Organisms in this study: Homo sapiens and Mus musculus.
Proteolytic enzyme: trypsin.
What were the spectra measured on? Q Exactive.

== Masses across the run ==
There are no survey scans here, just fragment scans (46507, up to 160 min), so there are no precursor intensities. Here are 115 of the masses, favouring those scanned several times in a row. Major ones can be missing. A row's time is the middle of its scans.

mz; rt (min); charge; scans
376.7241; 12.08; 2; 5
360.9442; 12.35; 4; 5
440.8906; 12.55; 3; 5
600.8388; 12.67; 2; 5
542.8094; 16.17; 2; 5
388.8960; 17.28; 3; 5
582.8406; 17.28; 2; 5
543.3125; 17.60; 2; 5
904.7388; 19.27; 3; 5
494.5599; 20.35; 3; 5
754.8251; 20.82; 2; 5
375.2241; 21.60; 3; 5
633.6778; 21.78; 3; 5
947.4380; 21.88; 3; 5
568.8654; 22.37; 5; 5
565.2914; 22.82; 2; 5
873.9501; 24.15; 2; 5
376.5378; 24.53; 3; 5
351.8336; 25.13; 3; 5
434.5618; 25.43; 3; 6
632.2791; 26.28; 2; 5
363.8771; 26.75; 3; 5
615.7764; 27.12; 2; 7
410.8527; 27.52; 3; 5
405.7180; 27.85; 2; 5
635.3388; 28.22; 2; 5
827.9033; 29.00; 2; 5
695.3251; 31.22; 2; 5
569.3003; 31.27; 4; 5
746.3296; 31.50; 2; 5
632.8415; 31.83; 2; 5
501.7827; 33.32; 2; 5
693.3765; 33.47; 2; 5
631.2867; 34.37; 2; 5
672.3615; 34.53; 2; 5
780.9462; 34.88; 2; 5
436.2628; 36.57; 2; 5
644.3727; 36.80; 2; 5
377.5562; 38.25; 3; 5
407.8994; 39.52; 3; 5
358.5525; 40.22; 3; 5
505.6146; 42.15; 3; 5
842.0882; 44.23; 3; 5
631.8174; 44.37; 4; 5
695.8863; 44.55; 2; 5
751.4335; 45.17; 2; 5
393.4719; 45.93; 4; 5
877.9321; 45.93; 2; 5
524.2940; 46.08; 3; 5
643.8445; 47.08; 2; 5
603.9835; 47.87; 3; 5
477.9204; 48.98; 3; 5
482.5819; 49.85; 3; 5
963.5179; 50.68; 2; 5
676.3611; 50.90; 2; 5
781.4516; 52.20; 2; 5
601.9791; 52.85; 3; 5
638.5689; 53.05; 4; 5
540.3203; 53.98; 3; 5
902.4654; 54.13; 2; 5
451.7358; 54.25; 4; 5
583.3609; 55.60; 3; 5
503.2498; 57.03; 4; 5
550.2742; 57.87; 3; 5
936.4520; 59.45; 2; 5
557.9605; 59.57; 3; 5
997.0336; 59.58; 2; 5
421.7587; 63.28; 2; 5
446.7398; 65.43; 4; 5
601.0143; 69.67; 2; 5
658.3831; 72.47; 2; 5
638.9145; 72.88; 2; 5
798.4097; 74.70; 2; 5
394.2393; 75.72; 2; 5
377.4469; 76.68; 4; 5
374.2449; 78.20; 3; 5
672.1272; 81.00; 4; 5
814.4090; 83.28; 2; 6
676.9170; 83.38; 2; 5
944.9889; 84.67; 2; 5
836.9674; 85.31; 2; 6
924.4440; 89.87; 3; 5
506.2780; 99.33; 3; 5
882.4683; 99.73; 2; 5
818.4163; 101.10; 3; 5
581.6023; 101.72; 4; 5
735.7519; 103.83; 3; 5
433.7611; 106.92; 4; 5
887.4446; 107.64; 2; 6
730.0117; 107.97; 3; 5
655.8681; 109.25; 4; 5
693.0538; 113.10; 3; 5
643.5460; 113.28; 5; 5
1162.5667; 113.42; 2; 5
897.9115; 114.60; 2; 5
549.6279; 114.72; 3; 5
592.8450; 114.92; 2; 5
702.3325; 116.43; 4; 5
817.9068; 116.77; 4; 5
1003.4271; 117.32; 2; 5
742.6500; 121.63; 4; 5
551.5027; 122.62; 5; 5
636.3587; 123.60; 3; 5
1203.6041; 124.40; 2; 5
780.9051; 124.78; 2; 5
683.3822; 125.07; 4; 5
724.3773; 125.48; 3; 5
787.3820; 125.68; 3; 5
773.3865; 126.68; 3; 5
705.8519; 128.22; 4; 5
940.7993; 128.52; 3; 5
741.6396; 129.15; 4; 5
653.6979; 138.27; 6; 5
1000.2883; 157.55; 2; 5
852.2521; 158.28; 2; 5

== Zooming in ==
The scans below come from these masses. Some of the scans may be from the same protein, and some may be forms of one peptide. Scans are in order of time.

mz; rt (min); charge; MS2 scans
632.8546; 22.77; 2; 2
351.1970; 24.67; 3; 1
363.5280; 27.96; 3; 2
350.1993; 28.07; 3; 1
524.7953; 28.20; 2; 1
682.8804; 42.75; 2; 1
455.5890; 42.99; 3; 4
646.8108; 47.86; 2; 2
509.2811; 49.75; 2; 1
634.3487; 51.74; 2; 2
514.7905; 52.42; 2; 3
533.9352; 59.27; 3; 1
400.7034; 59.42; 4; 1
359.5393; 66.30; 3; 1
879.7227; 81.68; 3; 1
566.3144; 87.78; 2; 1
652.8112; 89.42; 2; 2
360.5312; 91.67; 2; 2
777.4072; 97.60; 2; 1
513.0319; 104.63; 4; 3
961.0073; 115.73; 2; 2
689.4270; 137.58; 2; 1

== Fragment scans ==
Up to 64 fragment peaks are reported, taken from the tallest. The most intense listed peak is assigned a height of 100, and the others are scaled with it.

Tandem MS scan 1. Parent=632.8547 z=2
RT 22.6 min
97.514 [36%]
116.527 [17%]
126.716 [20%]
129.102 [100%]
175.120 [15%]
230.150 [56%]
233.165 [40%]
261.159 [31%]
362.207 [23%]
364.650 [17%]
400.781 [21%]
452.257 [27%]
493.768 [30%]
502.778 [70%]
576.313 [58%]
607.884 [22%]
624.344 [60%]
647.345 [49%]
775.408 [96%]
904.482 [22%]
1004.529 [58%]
Peak labels: 175.120 [y1], 647.345 [y6], 775.408 [y7], 452.257 [y8²⁺], 502.778 [y9²⁺], 576.313 [y10²⁺], 261.159 [b2], 362.207 [b3], 493.768 [y9-H2O²⁺], 233.165 [a2], 624.344 [parent-NH3²⁺], 230.150 [int. TK]
Candidates, best first:
- LFTKQTGEKGR (99%)

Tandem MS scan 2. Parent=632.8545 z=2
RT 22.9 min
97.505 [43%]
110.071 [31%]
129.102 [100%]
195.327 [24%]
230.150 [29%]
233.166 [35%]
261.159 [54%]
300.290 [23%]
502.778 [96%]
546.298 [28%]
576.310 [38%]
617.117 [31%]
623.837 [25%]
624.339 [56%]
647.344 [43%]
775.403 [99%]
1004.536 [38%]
Same precursor as scan 1 and at about the same time. The peaks in common include that scan's b2, y6, y7, y9²⁺ and y10²⁺.
Peak labels: 546.298 [y5], 647.344 [y6], 775.403 [y7], 1004.536 [y9], 502.778 [y9²⁺], 576.310 [y10²⁺], 261.159 [b2], 233.166 [a2], 624.339 [parent-NH3²⁺], 230.150 [int. TK]
Candidates, best first:
- LFTKQTGEKGR (99%)

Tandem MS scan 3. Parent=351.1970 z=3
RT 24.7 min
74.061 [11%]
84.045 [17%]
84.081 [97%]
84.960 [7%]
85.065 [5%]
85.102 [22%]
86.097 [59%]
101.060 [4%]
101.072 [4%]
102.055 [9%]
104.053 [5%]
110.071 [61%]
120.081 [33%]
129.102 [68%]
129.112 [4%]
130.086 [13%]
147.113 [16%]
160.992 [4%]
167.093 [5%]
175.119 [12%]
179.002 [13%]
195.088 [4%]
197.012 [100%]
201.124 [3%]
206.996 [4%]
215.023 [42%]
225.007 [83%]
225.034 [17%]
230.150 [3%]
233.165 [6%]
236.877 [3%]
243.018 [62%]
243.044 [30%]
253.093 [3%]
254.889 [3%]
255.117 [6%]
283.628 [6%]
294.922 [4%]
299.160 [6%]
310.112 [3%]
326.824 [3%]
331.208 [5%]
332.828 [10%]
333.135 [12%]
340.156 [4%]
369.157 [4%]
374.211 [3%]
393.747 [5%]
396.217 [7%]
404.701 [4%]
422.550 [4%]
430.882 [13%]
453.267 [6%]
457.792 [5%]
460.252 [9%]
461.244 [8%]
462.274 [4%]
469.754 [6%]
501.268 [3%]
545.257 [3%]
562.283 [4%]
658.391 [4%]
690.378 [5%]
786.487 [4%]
Against scan 2, the neutral mass is about 213.13 Da lighter. Moved by the same mass, divided by the ion's charge: that scan's y7 to 562.283 (y5 here), y9²⁺ to 396.217 (y7²⁺ here), y10²⁺ to 469.754 (y8²⁺ here).
Peak labels: 147.113 [y1], 74.061 [y1²⁺], 167.093 [y3²⁺], 562.283 [y5], 690.378 [y6], 396.217 [y7²⁺], 469.754 [y8²⁺], 129.102 [y1-H2O], 130.086 [y1-NH3], 545.257 [y5-NH3], 461.244 [y8-NH3²⁺], 233.165 [a2], 84.045 [immonium E-H2O], 84.081 [immonium K-NH3], 86.097 [immonium L/I], 101.072 [immonium Q], 102.055 [immonium E], 120.081 [immonium F]
Candidates, best first:
- LFTKQTGEK (99%)

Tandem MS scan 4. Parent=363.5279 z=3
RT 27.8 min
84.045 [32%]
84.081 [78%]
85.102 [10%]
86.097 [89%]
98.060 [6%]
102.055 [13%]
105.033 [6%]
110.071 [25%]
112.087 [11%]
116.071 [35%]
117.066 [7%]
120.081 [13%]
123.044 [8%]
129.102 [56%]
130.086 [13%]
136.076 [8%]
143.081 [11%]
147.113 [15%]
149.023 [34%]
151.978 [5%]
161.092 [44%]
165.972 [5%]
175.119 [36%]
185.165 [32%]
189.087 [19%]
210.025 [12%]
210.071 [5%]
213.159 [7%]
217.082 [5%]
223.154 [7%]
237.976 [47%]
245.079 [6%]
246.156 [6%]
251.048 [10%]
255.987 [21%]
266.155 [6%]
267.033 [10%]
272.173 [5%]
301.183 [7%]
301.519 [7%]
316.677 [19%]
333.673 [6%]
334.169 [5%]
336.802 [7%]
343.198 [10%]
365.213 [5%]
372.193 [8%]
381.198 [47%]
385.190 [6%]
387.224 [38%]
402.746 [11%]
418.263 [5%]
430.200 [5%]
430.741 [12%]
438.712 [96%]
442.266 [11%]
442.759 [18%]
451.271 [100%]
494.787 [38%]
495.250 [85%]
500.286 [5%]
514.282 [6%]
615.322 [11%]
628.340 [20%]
Peak labels: 175.119 [y1], 266.155 [y4²⁺], 316.677 [y5²⁺], 381.198 [y6²⁺], 438.712 [y7²⁺], 495.250 [y8²⁺], 213.159 [b2], 615.322 [y5-NH3], 372.193 [y6-H2O²⁺], 430.200 [y7-NH3²⁺], 185.165 [a2], 84.045 [immonium E-H2O], 86.097 [immonium L/I], 102.055 [immonium E], 112.087 [immonium R-NH3]
Candidates, best first:
- VLDETARER (99%)

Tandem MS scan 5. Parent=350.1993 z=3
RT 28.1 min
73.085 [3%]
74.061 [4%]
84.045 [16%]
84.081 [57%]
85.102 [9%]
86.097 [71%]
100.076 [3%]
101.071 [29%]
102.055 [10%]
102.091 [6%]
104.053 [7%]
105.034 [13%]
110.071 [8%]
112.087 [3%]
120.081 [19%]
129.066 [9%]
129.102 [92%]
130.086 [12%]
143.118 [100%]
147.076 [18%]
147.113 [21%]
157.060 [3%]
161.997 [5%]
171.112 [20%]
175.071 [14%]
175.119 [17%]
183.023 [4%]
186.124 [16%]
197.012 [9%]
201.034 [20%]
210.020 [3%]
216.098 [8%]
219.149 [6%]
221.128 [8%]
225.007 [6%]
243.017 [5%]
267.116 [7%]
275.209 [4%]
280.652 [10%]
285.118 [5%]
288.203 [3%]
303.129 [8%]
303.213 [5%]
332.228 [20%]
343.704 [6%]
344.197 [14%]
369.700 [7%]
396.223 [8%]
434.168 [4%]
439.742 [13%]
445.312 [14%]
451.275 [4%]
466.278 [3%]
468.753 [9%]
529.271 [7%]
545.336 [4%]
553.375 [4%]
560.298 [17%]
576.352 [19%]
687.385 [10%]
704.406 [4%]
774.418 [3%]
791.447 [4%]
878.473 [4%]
Peak labels: 147.113 [y1], 74.061 [y1²⁺], 275.209 [y2], 332.228 [y3], 445.312 [y4], 576.352 [y5], 704.406 [y6], 791.447 [y7], 396.223 [y7²⁺], 878.473 [y8], 439.742 [y8²⁺], 171.112 [b2], 129.102 [y1-H2O], 130.086 [y1-NH3], 687.385 [y6-NH3], 774.418 [y7-NH3], 143.118 [a2], 344.197 [parent-H2O³⁺], 147.076 [int. SS-CO], 157.060 [int. SS-H2O], 175.071 [int. SS], 186.124 [int. GK], 216.098 [int. SQ], 285.118 [int. SSQ-H2O], 303.129 [int. SSQ], 434.168 [int. SSQM], 84.045 [immonium Q-NH3], 84.081 [immonium K-NH3], 86.097 [immonium L/I], 101.071 [immonium Q], 104.053 [immonium M]
Candidates, best first:
- AVSSQMIGKK (99%)

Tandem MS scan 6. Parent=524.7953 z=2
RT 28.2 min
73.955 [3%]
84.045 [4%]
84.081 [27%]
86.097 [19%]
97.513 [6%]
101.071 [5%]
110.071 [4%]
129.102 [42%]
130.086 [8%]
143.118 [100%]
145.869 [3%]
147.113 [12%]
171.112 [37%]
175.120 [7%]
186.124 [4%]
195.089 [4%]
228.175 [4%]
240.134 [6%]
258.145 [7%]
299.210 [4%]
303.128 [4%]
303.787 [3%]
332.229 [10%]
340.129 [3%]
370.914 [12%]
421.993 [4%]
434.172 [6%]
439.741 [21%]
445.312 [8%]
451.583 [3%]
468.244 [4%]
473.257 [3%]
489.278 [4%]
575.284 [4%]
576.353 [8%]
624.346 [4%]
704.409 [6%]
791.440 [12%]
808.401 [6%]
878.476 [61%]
The same neutral mass as scan 5, in a different charge state and at about the same time. Shared peaks include scan 5's y1, y3, y4, y5, y6, y7, y8 and y8²⁺.
Peak labels: 147.113 [y1], 332.229 [y3], 445.312 [y4], 576.353 [y5], 704.409 [y6], 791.440 [y7], 878.476 [y8], 439.741 [y8²⁺], 489.278 [y9²⁺], 171.112 [b2], 258.145 [b3], 129.102 [y1-H2O], 130.086 [y1-NH3], 240.134 [b3-H2O], 143.118 [a2], 186.124 [int. GK], 303.128 [int. SSQ], 434.172 [int. SSQM], 84.045 [immonium Q-NH3], 84.081 [immonium K-NH3], 86.097 [immonium L/I], 101.071 [immonium Q]
Candidates, best first:
- AVSSQMIGKK (99%)

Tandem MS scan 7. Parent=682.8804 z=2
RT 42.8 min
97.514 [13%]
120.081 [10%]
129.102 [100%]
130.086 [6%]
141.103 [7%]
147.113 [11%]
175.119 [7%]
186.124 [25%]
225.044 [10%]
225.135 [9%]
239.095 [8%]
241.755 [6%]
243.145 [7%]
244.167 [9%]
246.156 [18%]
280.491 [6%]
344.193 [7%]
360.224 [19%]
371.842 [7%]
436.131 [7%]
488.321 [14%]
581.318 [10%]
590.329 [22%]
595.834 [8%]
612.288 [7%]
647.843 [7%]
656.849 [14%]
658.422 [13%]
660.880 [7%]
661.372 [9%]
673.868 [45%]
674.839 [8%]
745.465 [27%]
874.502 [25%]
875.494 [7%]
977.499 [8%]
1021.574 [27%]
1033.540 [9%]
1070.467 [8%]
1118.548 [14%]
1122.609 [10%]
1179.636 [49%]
Peak labels: 147.113 [y1], 360.224 [y4], 488.321 [y5], 658.422 [y7], 745.465 [y8], 874.502 [y9], 1021.574 [y10], 1122.609 [y11], 1179.636 [y12], 590.329 [y12²⁺], 186.124 [b2], 243.145 [b3], 344.193 [b4], 129.102 [y1-H2O], 130.086 [y1-NH3], 581.318 [y12-H2O²⁺], 225.135 [b3-H2O], 673.868 [parent-H2O²⁺], 120.081 [immonium F]
Candidates, best first:
- GKGTFESGLKGGVK (99%)

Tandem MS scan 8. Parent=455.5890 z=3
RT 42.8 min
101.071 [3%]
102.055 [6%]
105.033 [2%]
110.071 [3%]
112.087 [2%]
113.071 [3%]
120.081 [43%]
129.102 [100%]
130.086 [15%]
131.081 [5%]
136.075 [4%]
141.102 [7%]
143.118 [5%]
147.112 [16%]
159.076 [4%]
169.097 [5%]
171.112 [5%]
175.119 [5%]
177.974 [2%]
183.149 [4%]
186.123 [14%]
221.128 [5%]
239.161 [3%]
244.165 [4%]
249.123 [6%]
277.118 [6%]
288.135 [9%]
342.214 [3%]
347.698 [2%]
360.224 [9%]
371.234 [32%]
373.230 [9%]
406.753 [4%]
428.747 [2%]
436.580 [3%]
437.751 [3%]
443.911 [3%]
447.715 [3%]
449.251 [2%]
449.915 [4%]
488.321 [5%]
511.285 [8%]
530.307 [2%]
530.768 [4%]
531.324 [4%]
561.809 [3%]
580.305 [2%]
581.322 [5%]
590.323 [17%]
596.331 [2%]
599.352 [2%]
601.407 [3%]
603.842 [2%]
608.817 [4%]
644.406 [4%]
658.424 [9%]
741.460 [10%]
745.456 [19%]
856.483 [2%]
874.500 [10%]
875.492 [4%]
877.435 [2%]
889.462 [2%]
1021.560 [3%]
The same neutral mass as scan 7, in a different charge state and at about the same time. Recurring here: that scan's y1, y4, y5, y7, y8, y9, y10 and y12²⁺.
Peak labels: 147.112 [y1], 360.224 [y4], 488.321 [y5], 601.407 [y6], 658.424 [y7], 745.456 [y8], 373.230 [y8²⁺], 874.500 [y9], 437.751 [y9²⁺], 1021.560 [y10], 511.285 [y10²⁺], 561.809 [y11²⁺], 590.323 [y12²⁺], 436.580 [y13³⁺], 186.123 [b2], 877.435 [b9], 129.102 [y1-H2O], 130.086 [y1-NH3], 342.214 [y4-H2O], 856.483 [y9-H2O], 428.747 [y9-H2O²⁺], 581.322 [y12-H2O²⁺], 169.097 [b2-NH3], 113.071 [b3-H2O²⁺], 449.915 [parent-NH3³⁺], 131.081 [int. GT-CO], 143.118 [int. GL-CO], 159.076 [int. GT], 171.112 [int. GL], 221.128 [int. TF-CO], 249.123 [int. TF], 277.118 [int. FE], 102.055 [immonium E], 120.081 [immonium F]
Candidates, best first:
- GKGTFESGLKGGVK (99%)

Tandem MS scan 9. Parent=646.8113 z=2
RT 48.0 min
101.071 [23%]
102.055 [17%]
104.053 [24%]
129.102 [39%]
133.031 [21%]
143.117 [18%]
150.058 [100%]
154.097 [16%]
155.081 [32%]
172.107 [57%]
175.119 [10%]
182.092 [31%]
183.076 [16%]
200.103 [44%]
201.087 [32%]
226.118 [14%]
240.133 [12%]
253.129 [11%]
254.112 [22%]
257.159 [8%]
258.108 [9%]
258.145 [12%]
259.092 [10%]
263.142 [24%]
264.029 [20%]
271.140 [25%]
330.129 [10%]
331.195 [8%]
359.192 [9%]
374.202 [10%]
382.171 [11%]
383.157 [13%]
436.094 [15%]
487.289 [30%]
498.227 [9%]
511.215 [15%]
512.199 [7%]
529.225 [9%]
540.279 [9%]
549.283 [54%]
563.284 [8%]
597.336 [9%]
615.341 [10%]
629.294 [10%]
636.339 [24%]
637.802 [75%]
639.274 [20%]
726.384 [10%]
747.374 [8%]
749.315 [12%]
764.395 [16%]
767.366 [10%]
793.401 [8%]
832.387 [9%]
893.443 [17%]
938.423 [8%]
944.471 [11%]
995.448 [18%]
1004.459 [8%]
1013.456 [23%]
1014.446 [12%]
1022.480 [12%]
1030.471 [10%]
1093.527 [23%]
Peak labels: 150.058 [y1], 263.142 [y2], 636.339 [y6], 764.395 [y7], 893.443 [y8], 1022.480 [y9], 1093.527 [y10], 200.103 [b2], 271.140 [b3], 529.225 [b5], 1030.471 [b10], 747.374 [y7-NH3], 182.092 [b2-H2O], 183.076 [b2-NH3], 253.129 [b3-H2O], 254.112 [b3-NH3], 382.171 [b4-H2O], 383.157 [b4-NH3], 511.215 [b5-H2O], 512.199 [b5-NH3], 639.274 [b6-H2O], 767.366 [b7-H2O], 1013.456 [b10-NH3], 563.284 [b11-H2O²⁺], 101.071 [a1], 172.107 [a2], 637.802 [parent-H2O²⁺], 201.087 [int. AE], 240.133 [int. SGI-H2O], 257.159 [int. QK], 258.108 [int. EQ], 258.145 [int. SGI], 259.092 [int. EE], 330.129 [int. AEE], 359.192 [int. TSGI], 374.202 [int. KTSG], 102.055 [immonium E], 104.053 [immonium M]
Candidates, best first:
- QAAEEQKTSGIM (99%)

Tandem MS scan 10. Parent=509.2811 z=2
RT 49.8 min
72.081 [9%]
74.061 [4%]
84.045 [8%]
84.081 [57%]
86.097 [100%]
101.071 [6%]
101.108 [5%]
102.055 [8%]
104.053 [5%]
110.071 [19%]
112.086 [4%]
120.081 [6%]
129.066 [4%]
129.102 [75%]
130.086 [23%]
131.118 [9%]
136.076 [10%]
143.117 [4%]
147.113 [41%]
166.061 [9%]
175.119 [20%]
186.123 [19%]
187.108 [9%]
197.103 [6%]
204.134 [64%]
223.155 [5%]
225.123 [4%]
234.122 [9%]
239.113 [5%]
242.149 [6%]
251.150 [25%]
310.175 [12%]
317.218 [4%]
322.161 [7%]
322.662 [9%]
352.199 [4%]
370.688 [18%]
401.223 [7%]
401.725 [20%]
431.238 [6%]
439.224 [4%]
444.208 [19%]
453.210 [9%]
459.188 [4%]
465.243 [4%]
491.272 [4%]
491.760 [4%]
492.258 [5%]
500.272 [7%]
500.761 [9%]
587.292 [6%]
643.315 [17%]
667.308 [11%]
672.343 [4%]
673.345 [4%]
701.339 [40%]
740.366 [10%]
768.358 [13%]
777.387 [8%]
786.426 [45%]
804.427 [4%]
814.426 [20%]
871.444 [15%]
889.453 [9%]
Peak labels: 147.113 [y1], 204.134 [y2], 317.218 [y3], 804.427 [y8], 587.292 [b5], 322.662 [b6²⁺], 701.339 [b7], 814.426 [b8], 871.444 [b9], 129.102 [y1-H2O], 130.086 [y1-NH3], 186.123 [y2-H2O], 187.108 [y2-NH3], 197.103 [b2-NH3], 439.224 [b4-NH3], 673.345 [a7], 786.426 [a8], 500.272 [parent-H2O²⁺], 500.761 [parent-NH3²⁺], 84.045 [immonium E-H2O], 84.081 [immonium K-NH3], 86.097 [immonium L/I], 101.108 [immonium K], 102.055 [immonium E], 104.053 [immonium M], 112.086 [immonium R-NH3]
Candidates, best first:
- GRELMGGIGK (99%)

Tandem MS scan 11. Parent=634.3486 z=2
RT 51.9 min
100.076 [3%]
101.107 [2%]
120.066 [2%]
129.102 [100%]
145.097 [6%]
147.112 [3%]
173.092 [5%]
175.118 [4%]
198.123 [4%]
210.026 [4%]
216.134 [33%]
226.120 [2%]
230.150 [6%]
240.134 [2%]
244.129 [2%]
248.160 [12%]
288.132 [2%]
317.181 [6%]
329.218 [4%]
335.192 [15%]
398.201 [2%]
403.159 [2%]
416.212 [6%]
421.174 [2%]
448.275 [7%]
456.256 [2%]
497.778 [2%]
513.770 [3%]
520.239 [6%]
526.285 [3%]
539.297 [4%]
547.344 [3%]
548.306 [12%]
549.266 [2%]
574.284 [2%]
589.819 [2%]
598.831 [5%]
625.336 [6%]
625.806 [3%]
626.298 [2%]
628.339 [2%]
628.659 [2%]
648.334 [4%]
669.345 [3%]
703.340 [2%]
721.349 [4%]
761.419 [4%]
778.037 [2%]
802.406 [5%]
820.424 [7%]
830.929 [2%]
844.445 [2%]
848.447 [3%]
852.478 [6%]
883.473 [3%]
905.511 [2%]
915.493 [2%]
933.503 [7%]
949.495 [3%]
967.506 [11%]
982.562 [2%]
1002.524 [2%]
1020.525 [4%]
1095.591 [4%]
Peak labels: 120.066 [y1], 248.160 [y2], 335.192 [y3], 448.275 [y4], 547.344 [y5], 852.478 [y8], 967.506 [y9], 1095.591 [y10], 548.306 [y10²⁺], 598.831 [y11²⁺], 173.092 [b2], 416.212 [b4], 574.284 [b6], 721.349 [b7], 820.424 [b8], 933.503 [b9], 1020.525 [b10], 230.150 [y2-H2O], 317.181 [y3-H2O], 949.495 [y9-H2O], 539.297 [y10-H2O²⁺], 589.819 [y11-H2O²⁺], 398.201 [b4-H2O], 703.340 [b7-H2O], 802.406 [b8-H2O], 915.493 [b9-H2O], 1002.524 [b10-H2O], 145.097 [a2], 905.511 [a9], 625.336 [parent-H2O²⁺], 198.123 [int. SK-H2O], 216.134 [int. SK], 244.129 [int. KD], 329.218 [int. ISK], 421.174 [int. DGTF], 101.107 [immonium K]
Candidates, best first:
- ATKDGTFVISKT (99%)

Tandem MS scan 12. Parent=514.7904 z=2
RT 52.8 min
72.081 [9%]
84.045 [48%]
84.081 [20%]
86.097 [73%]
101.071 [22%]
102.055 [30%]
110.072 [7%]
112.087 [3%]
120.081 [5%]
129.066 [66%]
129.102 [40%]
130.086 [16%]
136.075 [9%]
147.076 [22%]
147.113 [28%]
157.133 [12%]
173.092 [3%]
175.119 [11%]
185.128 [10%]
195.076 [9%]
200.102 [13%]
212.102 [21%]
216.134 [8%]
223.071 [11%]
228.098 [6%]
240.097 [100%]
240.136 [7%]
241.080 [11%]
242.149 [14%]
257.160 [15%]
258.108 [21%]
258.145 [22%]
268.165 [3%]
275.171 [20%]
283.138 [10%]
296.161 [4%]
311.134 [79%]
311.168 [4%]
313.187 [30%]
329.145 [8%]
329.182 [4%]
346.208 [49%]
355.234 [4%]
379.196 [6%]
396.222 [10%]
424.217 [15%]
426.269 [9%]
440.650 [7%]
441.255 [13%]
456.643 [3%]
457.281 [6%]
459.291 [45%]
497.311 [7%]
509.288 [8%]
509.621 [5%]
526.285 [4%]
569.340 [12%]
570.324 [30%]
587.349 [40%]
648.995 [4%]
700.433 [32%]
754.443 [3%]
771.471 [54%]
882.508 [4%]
Peak labels: 147.113 [y1], 275.171 [y2], 346.208 [y3], 459.291 [y4], 587.349 [y5], 700.433 [y6], 771.471 [y7], 258.108 [b2], 329.145 [b3], 129.102 [y1-H2O], 130.086 [y1-NH3], 257.160 [y2-H2O], 258.145 [y2-NH3], 329.182 [y3-NH3], 570.324 [y5-NH3], 754.443 [y7-NH3], 882.508 [y8-NH3], 240.097 [b2-H2O], 241.080 [b2-NH3], 311.134 [b3-H2O], 424.217 [b4-H2O], 102.055 [a1], 157.133 [int. AL-CO], 185.128 [int. AL], 200.102 [int. QA], 242.149 [int. LQ], 313.187 [int. QAL], 355.234 [int. LQL], 426.269 [int. ALQL], 84.045 [immonium E-H2O], 84.081 [immonium K-NH3], 86.097 [immonium L/I], 101.071 [immonium Q]
Candidates, best first:
- EQALQLAQK (99%)

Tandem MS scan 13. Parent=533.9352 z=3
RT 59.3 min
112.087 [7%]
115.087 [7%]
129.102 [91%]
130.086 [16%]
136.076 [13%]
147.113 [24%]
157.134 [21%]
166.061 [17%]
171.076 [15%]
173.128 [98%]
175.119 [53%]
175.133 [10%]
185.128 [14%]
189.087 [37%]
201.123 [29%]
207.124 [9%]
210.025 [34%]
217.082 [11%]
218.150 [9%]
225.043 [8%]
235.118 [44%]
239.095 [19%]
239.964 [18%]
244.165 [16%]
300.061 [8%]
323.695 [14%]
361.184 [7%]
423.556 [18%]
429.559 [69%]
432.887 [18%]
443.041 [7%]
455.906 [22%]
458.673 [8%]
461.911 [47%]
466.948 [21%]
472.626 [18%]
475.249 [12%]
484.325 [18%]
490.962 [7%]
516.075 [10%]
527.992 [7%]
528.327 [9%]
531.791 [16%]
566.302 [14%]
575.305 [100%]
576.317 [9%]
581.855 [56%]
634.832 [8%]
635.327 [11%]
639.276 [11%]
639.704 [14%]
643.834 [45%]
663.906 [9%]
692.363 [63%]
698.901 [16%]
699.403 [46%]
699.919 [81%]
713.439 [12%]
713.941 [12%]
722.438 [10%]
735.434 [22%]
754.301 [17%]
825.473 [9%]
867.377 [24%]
Peak labels: 175.119 [y1], 323.695 [y5²⁺], 475.249 [y8²⁺], 531.791 [y9²⁺], 575.305 [y10²⁺], 643.834 [y11²⁺], 429.559 [y11³⁺], 692.363 [y12²⁺], 461.911 [y12³⁺], 217.082 [b2], 566.302 [y10-H2O²⁺], 634.832 [y11-H2O²⁺], 635.327 [y11-NH3²⁺], 189.087 [a2], 112.087 [immonium R-NH3]
Candidates, best first:
- SEPHSLSSEALMRR (99%)

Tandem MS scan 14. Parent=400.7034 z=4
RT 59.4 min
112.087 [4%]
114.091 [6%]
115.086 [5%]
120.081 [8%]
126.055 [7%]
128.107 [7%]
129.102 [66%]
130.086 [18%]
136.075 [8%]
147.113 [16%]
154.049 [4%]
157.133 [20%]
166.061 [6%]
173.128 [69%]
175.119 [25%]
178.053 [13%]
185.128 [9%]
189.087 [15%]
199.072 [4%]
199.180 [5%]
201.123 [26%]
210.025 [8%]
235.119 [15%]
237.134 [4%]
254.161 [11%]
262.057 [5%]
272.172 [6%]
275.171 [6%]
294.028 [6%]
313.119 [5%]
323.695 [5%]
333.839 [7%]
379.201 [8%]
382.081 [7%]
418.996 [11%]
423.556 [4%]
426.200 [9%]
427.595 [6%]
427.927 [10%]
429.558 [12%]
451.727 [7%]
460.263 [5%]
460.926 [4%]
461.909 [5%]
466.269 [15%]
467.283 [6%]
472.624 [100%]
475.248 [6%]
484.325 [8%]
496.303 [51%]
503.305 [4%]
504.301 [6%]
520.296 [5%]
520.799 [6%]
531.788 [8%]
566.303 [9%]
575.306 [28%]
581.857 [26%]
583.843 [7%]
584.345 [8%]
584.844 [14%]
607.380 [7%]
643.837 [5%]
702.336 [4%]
The same neutral mass as scan 13, at another charge and at about the same time. Recurring here: scan 13's y1, y5²⁺, y8²⁺, y9²⁺, y10²⁺, y11²⁺, y11³⁺ and y12³⁺.
Peak labels: 175.119 [y1], 323.695 [y5²⁺], 475.248 [y8²⁺], 531.788 [y9²⁺], 575.306 [y10²⁺], 643.837 [y11²⁺], 429.558 [y11³⁺], 461.909 [y12³⁺], 566.303 [y10-H2O²⁺], 199.072 [b2-H2O], 189.087 [a2], 112.087 [immonium R-NH3]
Candidates, best first:
- SEPHSLSSEALMRR (90%)

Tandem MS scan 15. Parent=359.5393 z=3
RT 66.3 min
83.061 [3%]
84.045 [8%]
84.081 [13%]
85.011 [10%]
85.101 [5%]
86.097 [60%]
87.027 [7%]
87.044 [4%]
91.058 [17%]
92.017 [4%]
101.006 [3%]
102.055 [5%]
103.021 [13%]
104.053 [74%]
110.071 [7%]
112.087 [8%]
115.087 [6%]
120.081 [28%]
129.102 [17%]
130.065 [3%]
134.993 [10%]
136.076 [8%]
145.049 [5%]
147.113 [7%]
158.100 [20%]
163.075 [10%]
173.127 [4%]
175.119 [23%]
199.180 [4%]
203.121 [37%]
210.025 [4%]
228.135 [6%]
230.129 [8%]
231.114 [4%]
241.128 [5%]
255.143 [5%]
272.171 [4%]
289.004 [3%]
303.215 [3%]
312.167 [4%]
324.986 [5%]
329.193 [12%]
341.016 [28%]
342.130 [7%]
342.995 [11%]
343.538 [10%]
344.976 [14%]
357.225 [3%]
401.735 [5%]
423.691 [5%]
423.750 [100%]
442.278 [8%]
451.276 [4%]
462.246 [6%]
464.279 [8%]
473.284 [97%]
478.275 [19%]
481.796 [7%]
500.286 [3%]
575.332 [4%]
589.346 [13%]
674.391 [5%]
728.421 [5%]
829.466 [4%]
Peak labels: 175.119 [y1], 272.171 [y2], 329.193 [y3], 442.278 [y4], 589.346 [y5], 423.750 [y7²⁺], 473.284 [y8²⁺], 231.114 [b2], 255.143 [y2-NH3], 312.167 [y3-NH3], 728.421 [y6-NH3], 829.466 [y7-NH3], 464.279 [y8-H2O²⁺], 203.121 [a2], 357.225 [int. VTR], 86.097 [immonium L/I], 104.053 [immonium M], 112.087 [immonium R-NH3], 120.081 [immonium F]
Candidates, best first:
- MVTRFLGPR (99%)

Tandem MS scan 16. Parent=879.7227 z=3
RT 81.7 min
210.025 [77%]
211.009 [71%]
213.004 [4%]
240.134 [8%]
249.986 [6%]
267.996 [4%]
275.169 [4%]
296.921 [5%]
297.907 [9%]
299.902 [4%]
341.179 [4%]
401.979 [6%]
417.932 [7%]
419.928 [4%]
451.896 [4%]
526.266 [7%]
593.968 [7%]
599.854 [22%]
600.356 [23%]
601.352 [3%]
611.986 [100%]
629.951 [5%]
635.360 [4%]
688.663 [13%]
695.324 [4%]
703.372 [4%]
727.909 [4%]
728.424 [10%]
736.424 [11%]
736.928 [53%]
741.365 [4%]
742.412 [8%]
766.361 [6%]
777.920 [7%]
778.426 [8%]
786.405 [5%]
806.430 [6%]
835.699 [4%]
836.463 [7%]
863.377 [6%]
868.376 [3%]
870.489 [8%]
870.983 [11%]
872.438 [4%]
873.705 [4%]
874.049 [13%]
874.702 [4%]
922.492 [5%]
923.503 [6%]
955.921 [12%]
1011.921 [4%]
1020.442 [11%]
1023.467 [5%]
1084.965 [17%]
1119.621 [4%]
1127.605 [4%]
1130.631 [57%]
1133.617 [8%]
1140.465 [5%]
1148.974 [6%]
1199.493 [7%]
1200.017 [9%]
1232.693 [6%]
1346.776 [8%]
Peak labels: 695.324 [y5], 766.361 [y6], 1023.467 [y8], 955.921 [y16²⁺], 1020.442 [y17²⁺], 1084.965 [y18²⁺], 1148.974 [y19²⁺], 1199.493 [y20²⁺], 240.134 [b2], 341.179 [b3], 1011.921 [y17-NH3²⁺], 1140.465 [y19-NH3²⁺], 863.377 [b15-NH3²⁺], 873.705 [parent-H2O³⁺], 874.049 [parent-NH3³⁺]
Candidates, best first:
- [Gln->pyro-Glu]-QKTQEEGEERAESEQEAYLRED (90%)

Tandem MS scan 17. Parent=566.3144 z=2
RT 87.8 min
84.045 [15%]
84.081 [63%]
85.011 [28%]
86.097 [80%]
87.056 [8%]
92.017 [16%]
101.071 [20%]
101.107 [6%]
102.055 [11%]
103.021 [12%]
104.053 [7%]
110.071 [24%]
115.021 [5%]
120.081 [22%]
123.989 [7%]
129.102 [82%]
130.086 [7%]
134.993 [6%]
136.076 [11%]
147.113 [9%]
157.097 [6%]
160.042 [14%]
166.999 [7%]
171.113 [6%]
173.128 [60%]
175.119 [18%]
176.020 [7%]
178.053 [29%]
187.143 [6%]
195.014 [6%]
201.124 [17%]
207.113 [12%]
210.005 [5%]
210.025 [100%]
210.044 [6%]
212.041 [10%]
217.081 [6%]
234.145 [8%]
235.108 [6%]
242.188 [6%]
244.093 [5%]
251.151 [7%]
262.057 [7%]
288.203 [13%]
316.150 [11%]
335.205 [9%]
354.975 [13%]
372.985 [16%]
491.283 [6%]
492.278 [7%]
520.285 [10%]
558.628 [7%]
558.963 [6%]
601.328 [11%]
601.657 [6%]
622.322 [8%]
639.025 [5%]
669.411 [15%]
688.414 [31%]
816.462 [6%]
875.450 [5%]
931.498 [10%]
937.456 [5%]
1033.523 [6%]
Peak labels: none
Candidates, best first: no peptide assigned

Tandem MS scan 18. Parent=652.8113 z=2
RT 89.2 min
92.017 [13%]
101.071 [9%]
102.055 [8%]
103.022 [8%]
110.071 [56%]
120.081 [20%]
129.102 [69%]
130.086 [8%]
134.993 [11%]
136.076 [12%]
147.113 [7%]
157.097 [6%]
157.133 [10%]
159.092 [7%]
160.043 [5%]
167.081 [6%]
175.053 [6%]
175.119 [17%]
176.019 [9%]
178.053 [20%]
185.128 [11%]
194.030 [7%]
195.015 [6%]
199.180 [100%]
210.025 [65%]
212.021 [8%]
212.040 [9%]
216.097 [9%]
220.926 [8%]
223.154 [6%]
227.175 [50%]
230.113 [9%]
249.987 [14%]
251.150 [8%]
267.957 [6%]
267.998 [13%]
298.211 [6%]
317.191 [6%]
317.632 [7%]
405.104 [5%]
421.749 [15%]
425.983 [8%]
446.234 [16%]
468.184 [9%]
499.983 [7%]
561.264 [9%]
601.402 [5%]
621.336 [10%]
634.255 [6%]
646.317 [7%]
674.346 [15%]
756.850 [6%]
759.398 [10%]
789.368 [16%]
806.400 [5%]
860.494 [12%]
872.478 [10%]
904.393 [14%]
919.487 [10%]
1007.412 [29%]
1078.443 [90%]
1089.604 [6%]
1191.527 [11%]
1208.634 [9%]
Peak labels: 175.119 [y1], 317.191 [y3], 446.234 [y4], 561.264 [y5], 674.346 [y6], 789.368 [y7], 904.393 [y8], 1007.412 [y9], 1078.443 [y10], 1191.527 [y11], 227.175 [b2], 298.211 [b3], 199.180 [a2], 405.104 [int. ACDD], 102.055 [immonium E]
Candidates, best first:
- ILACDDLDEAAR (99%)

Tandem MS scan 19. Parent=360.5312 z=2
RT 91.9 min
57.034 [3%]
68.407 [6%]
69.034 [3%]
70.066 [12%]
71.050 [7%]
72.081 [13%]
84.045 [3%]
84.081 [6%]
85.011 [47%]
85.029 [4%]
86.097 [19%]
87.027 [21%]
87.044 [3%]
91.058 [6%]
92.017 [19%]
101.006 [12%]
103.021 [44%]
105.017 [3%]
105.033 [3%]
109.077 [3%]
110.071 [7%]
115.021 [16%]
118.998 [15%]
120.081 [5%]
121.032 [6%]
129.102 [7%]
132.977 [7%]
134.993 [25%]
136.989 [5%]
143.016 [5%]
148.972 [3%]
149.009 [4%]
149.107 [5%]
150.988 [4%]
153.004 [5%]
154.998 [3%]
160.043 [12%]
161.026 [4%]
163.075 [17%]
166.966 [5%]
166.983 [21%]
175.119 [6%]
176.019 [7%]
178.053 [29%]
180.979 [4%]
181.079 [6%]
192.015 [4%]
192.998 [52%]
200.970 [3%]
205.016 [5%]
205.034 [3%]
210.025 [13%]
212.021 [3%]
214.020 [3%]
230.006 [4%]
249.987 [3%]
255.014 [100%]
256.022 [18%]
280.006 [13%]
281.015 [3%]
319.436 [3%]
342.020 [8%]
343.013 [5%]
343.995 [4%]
Peak labels: none
Candidates, best first: not identified

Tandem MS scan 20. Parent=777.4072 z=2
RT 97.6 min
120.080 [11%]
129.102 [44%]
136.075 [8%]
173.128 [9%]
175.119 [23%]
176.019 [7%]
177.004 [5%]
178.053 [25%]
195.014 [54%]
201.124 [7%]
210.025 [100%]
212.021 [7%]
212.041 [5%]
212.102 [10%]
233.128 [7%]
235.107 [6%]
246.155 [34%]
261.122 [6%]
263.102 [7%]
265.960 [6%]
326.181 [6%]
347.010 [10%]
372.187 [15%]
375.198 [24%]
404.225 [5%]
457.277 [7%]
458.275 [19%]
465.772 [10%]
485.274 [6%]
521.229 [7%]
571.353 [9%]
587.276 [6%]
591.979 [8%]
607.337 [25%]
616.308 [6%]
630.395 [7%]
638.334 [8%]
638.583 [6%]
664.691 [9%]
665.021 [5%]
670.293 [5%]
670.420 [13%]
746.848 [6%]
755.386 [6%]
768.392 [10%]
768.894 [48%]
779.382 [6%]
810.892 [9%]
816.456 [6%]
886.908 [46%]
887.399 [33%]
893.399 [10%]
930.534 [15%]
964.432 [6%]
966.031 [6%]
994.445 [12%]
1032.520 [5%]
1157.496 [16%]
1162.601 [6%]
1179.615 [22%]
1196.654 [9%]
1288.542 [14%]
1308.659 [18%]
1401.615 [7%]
Peak labels: 175.119 [y1], 246.155 [y2], 375.198 [y3], 587.276 [y5], 607.337 [y10²⁺], 212.102 [b2], 1179.615 [b10], 1308.659 [b11], 768.392 [parent-H2O²⁺], 768.894 [parent-NH3²⁺], 120.080 [immonium F]
Candidates, best first:
- NPEPLRFLPDEAR (99%)

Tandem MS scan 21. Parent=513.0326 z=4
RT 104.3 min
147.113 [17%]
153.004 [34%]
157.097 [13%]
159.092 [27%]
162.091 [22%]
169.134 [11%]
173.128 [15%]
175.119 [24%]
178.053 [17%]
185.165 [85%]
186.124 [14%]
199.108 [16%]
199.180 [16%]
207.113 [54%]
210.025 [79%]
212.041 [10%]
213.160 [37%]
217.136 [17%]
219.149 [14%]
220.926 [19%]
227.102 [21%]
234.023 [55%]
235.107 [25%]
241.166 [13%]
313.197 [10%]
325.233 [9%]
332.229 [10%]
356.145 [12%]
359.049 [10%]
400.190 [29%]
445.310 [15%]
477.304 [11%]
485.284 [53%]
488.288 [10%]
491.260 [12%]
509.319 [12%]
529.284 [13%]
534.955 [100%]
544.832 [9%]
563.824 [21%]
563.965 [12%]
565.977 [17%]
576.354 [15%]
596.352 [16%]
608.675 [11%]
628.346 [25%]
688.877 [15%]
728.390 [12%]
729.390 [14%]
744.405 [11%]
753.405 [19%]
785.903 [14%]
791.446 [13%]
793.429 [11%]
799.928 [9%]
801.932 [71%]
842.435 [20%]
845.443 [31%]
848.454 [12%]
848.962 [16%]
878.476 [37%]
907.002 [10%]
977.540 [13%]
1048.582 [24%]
Compared with scan 5, this peptide measures about 1000.53 Da heavier. Shared peaks include that scan's y1, y3, y4, y5, y7 and y8.
Peak labels: 147.113 [y1], 332.229 [y3], 445.310 [y4], 576.354 [y5], 791.446 [y7], 878.476 [y8], 977.540 [y9], 1048.582 [y10], 688.877 [y13²⁺], 753.405 [y14²⁺], 801.932 [y15²⁺], 534.955 [y15³⁺], 845.443 [y16²⁺], 563.965 [y16³⁺], 213.160 [b2], 744.405 [y14-H2O²⁺], 793.429 [y15-NH3²⁺], 185.165 [a2], 356.145 [int. PEE]
Candidates, best first:
- IVFSPEEAKAVSSQMIGKK (99%)

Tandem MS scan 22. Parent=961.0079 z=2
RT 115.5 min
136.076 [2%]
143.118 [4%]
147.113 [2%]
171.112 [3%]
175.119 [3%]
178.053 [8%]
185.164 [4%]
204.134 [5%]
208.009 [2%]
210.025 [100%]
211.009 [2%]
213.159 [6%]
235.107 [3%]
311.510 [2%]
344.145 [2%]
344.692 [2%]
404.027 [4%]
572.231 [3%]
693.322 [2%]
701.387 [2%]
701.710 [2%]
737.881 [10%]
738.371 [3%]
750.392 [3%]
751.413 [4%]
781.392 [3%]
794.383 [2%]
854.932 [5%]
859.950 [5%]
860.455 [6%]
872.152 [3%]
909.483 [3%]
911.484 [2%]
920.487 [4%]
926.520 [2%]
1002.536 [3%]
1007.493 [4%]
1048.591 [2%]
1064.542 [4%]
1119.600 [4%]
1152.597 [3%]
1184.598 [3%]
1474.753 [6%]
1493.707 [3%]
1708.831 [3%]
Compared with scan 21, this peptide measures about 128.10 Da lighter. The peaks in common include that scan's b2 and y1. Moved by the same mass, divided by the ion's charge: scan 21's y3 to 204.134 (y2 here), y8 to 750.392 (y7 here), y10 to 920.487 (y9 here), y15²⁺ to 737.881 (y14²⁺ here), y16²⁺ to 781.392 (y15²⁺ here).
Peak labels: 147.113 [y1], 204.134 [y2], 750.392 [y7], 920.487 [y9], 1048.591 [y10], 1119.600 [y11], 1474.753 [y14], 737.881 [y14²⁺], 781.392 [y15²⁺], 1708.831 [y16], 854.932 [y16²⁺], 213.159 [b2], 794.383 [b15-NH3²⁺], 185.164 [a2]
Candidates, best first:
- IVFSPEEAKAVSSQMIGK (99%)

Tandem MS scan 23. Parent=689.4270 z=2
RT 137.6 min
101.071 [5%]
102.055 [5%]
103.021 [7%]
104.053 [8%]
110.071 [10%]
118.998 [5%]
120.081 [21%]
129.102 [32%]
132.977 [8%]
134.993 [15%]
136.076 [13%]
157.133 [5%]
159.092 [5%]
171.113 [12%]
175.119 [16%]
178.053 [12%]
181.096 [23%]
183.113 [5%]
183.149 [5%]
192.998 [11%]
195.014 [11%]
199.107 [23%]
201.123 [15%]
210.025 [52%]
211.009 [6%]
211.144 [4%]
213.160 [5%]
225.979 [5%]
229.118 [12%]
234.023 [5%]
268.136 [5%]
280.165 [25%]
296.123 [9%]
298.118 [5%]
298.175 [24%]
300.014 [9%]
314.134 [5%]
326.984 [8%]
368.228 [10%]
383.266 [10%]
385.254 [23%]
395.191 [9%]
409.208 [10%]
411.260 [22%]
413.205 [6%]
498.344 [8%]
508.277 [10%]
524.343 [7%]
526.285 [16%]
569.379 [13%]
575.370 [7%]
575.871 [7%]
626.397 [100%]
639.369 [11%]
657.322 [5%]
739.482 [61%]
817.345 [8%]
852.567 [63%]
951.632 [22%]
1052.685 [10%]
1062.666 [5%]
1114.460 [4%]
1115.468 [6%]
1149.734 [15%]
Peak labels: 175.119 [y1], 385.254 [y3], 498.344 [y4], 569.379 [y5], 626.397 [y6], 739.482 [y7], 852.567 [y8], 951.632 [y9], 1052.685 [y10], 1149.734 [y11], 575.370 [y11²⁺], 229.118 [b2], 526.285 [b5], 639.369 [b6], 368.228 [y3-NH3], 409.208 [b4-H2O], 508.277 [b5-H2O], 201.123 [a2], 298.175 [a3], 171.113 [int. LG], 181.096 [int. PT-H2O], 183.149 [int. LP-CO], 199.107 [int. PT], 211.144 [int. LP], 213.160 [int. VL], 296.123 [int. DPT-H2O], 314.134 [int. DPT], 383.266 [int. VLLG], 411.260 [int. PTVL], 413.205 [int. DPTV], 524.343 [int. PTVLL], 575.871 [y11²⁺ 13C]
Candidates, best first:
- IDPTVLLGALPLR (99%)

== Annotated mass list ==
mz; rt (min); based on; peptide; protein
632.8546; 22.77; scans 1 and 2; LFTKQTGEKGR; SUCLA2
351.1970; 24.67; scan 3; LFTKQTGEK; SUCLA2
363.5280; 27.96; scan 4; VLDETARER; LMNB2
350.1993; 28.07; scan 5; AVSSQMIGKK; SUCLA2
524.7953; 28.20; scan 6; AVSSQMIGKK; SUCLA2
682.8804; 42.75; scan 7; GKGTFESGLKGGVK; SUCLA2
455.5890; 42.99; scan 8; GKGTFESGLKGGVK; SUCLA2
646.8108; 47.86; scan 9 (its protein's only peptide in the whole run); QAAEEQKTSGIM; COX14 (rests on one peptide)
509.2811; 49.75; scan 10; GRELMGGIGK; ROMO1
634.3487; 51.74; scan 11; ATKDGTFVISKT; PTPMT1
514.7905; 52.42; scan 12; EQALQLAQK; SUCLA2
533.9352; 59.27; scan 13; SEPHSLSSEALMRR; DIABLO
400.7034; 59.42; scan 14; SEPHSLSSEALMRR; DIABLO
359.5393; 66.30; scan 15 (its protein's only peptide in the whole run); MVTRFLGPR; UQCR11 (rests on one peptide)
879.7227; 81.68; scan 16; [Gln->pyro-Glu]-QKTQEEGEERAESEQEAYLRED; DIABLO
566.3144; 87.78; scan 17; unknown; -
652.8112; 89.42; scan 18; ILACDDLDEAAR; SUCLA2
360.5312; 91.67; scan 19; unknown; -
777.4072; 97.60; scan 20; NPEPLRFLPDEAR; NDUFC2 (or a close relative)
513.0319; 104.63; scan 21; IVFSPEEAKAVSSQMIGKK; SUCLA2
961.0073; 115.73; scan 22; IVFSPEEAKAVSSQMIGK; SUCLA2
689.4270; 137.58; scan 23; IDPTVLLGALPLR; PTPMT1

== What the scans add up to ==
- Scans 1, 2, 3, 5, 6, 7, 8, 12, 18, 21 and 22: 8 peptides of Succinate--CoA ligase [ADP-forming] subunit beta, mitochondrial (SUCLA2, Q9P2R7). These scans cover residues 107-150, 217-225 and 427-438 of its 463 residues.
- Scans 11 and 23: 2 peptides of Phosphatidylglycerophosphatase and protein-tyrosine phosphatase 1 (PTPMT1, Q8WUK0). These scans cover residues 41-53 and 190-201 of its 201 residues.
- Scans 13, 14 and 16: 2 peptides of Diablo IAP-binding mitochondrial protein (DIABLO, Q9NR28). These scans cover residues 63-76 and 218-239 of its 239 residues.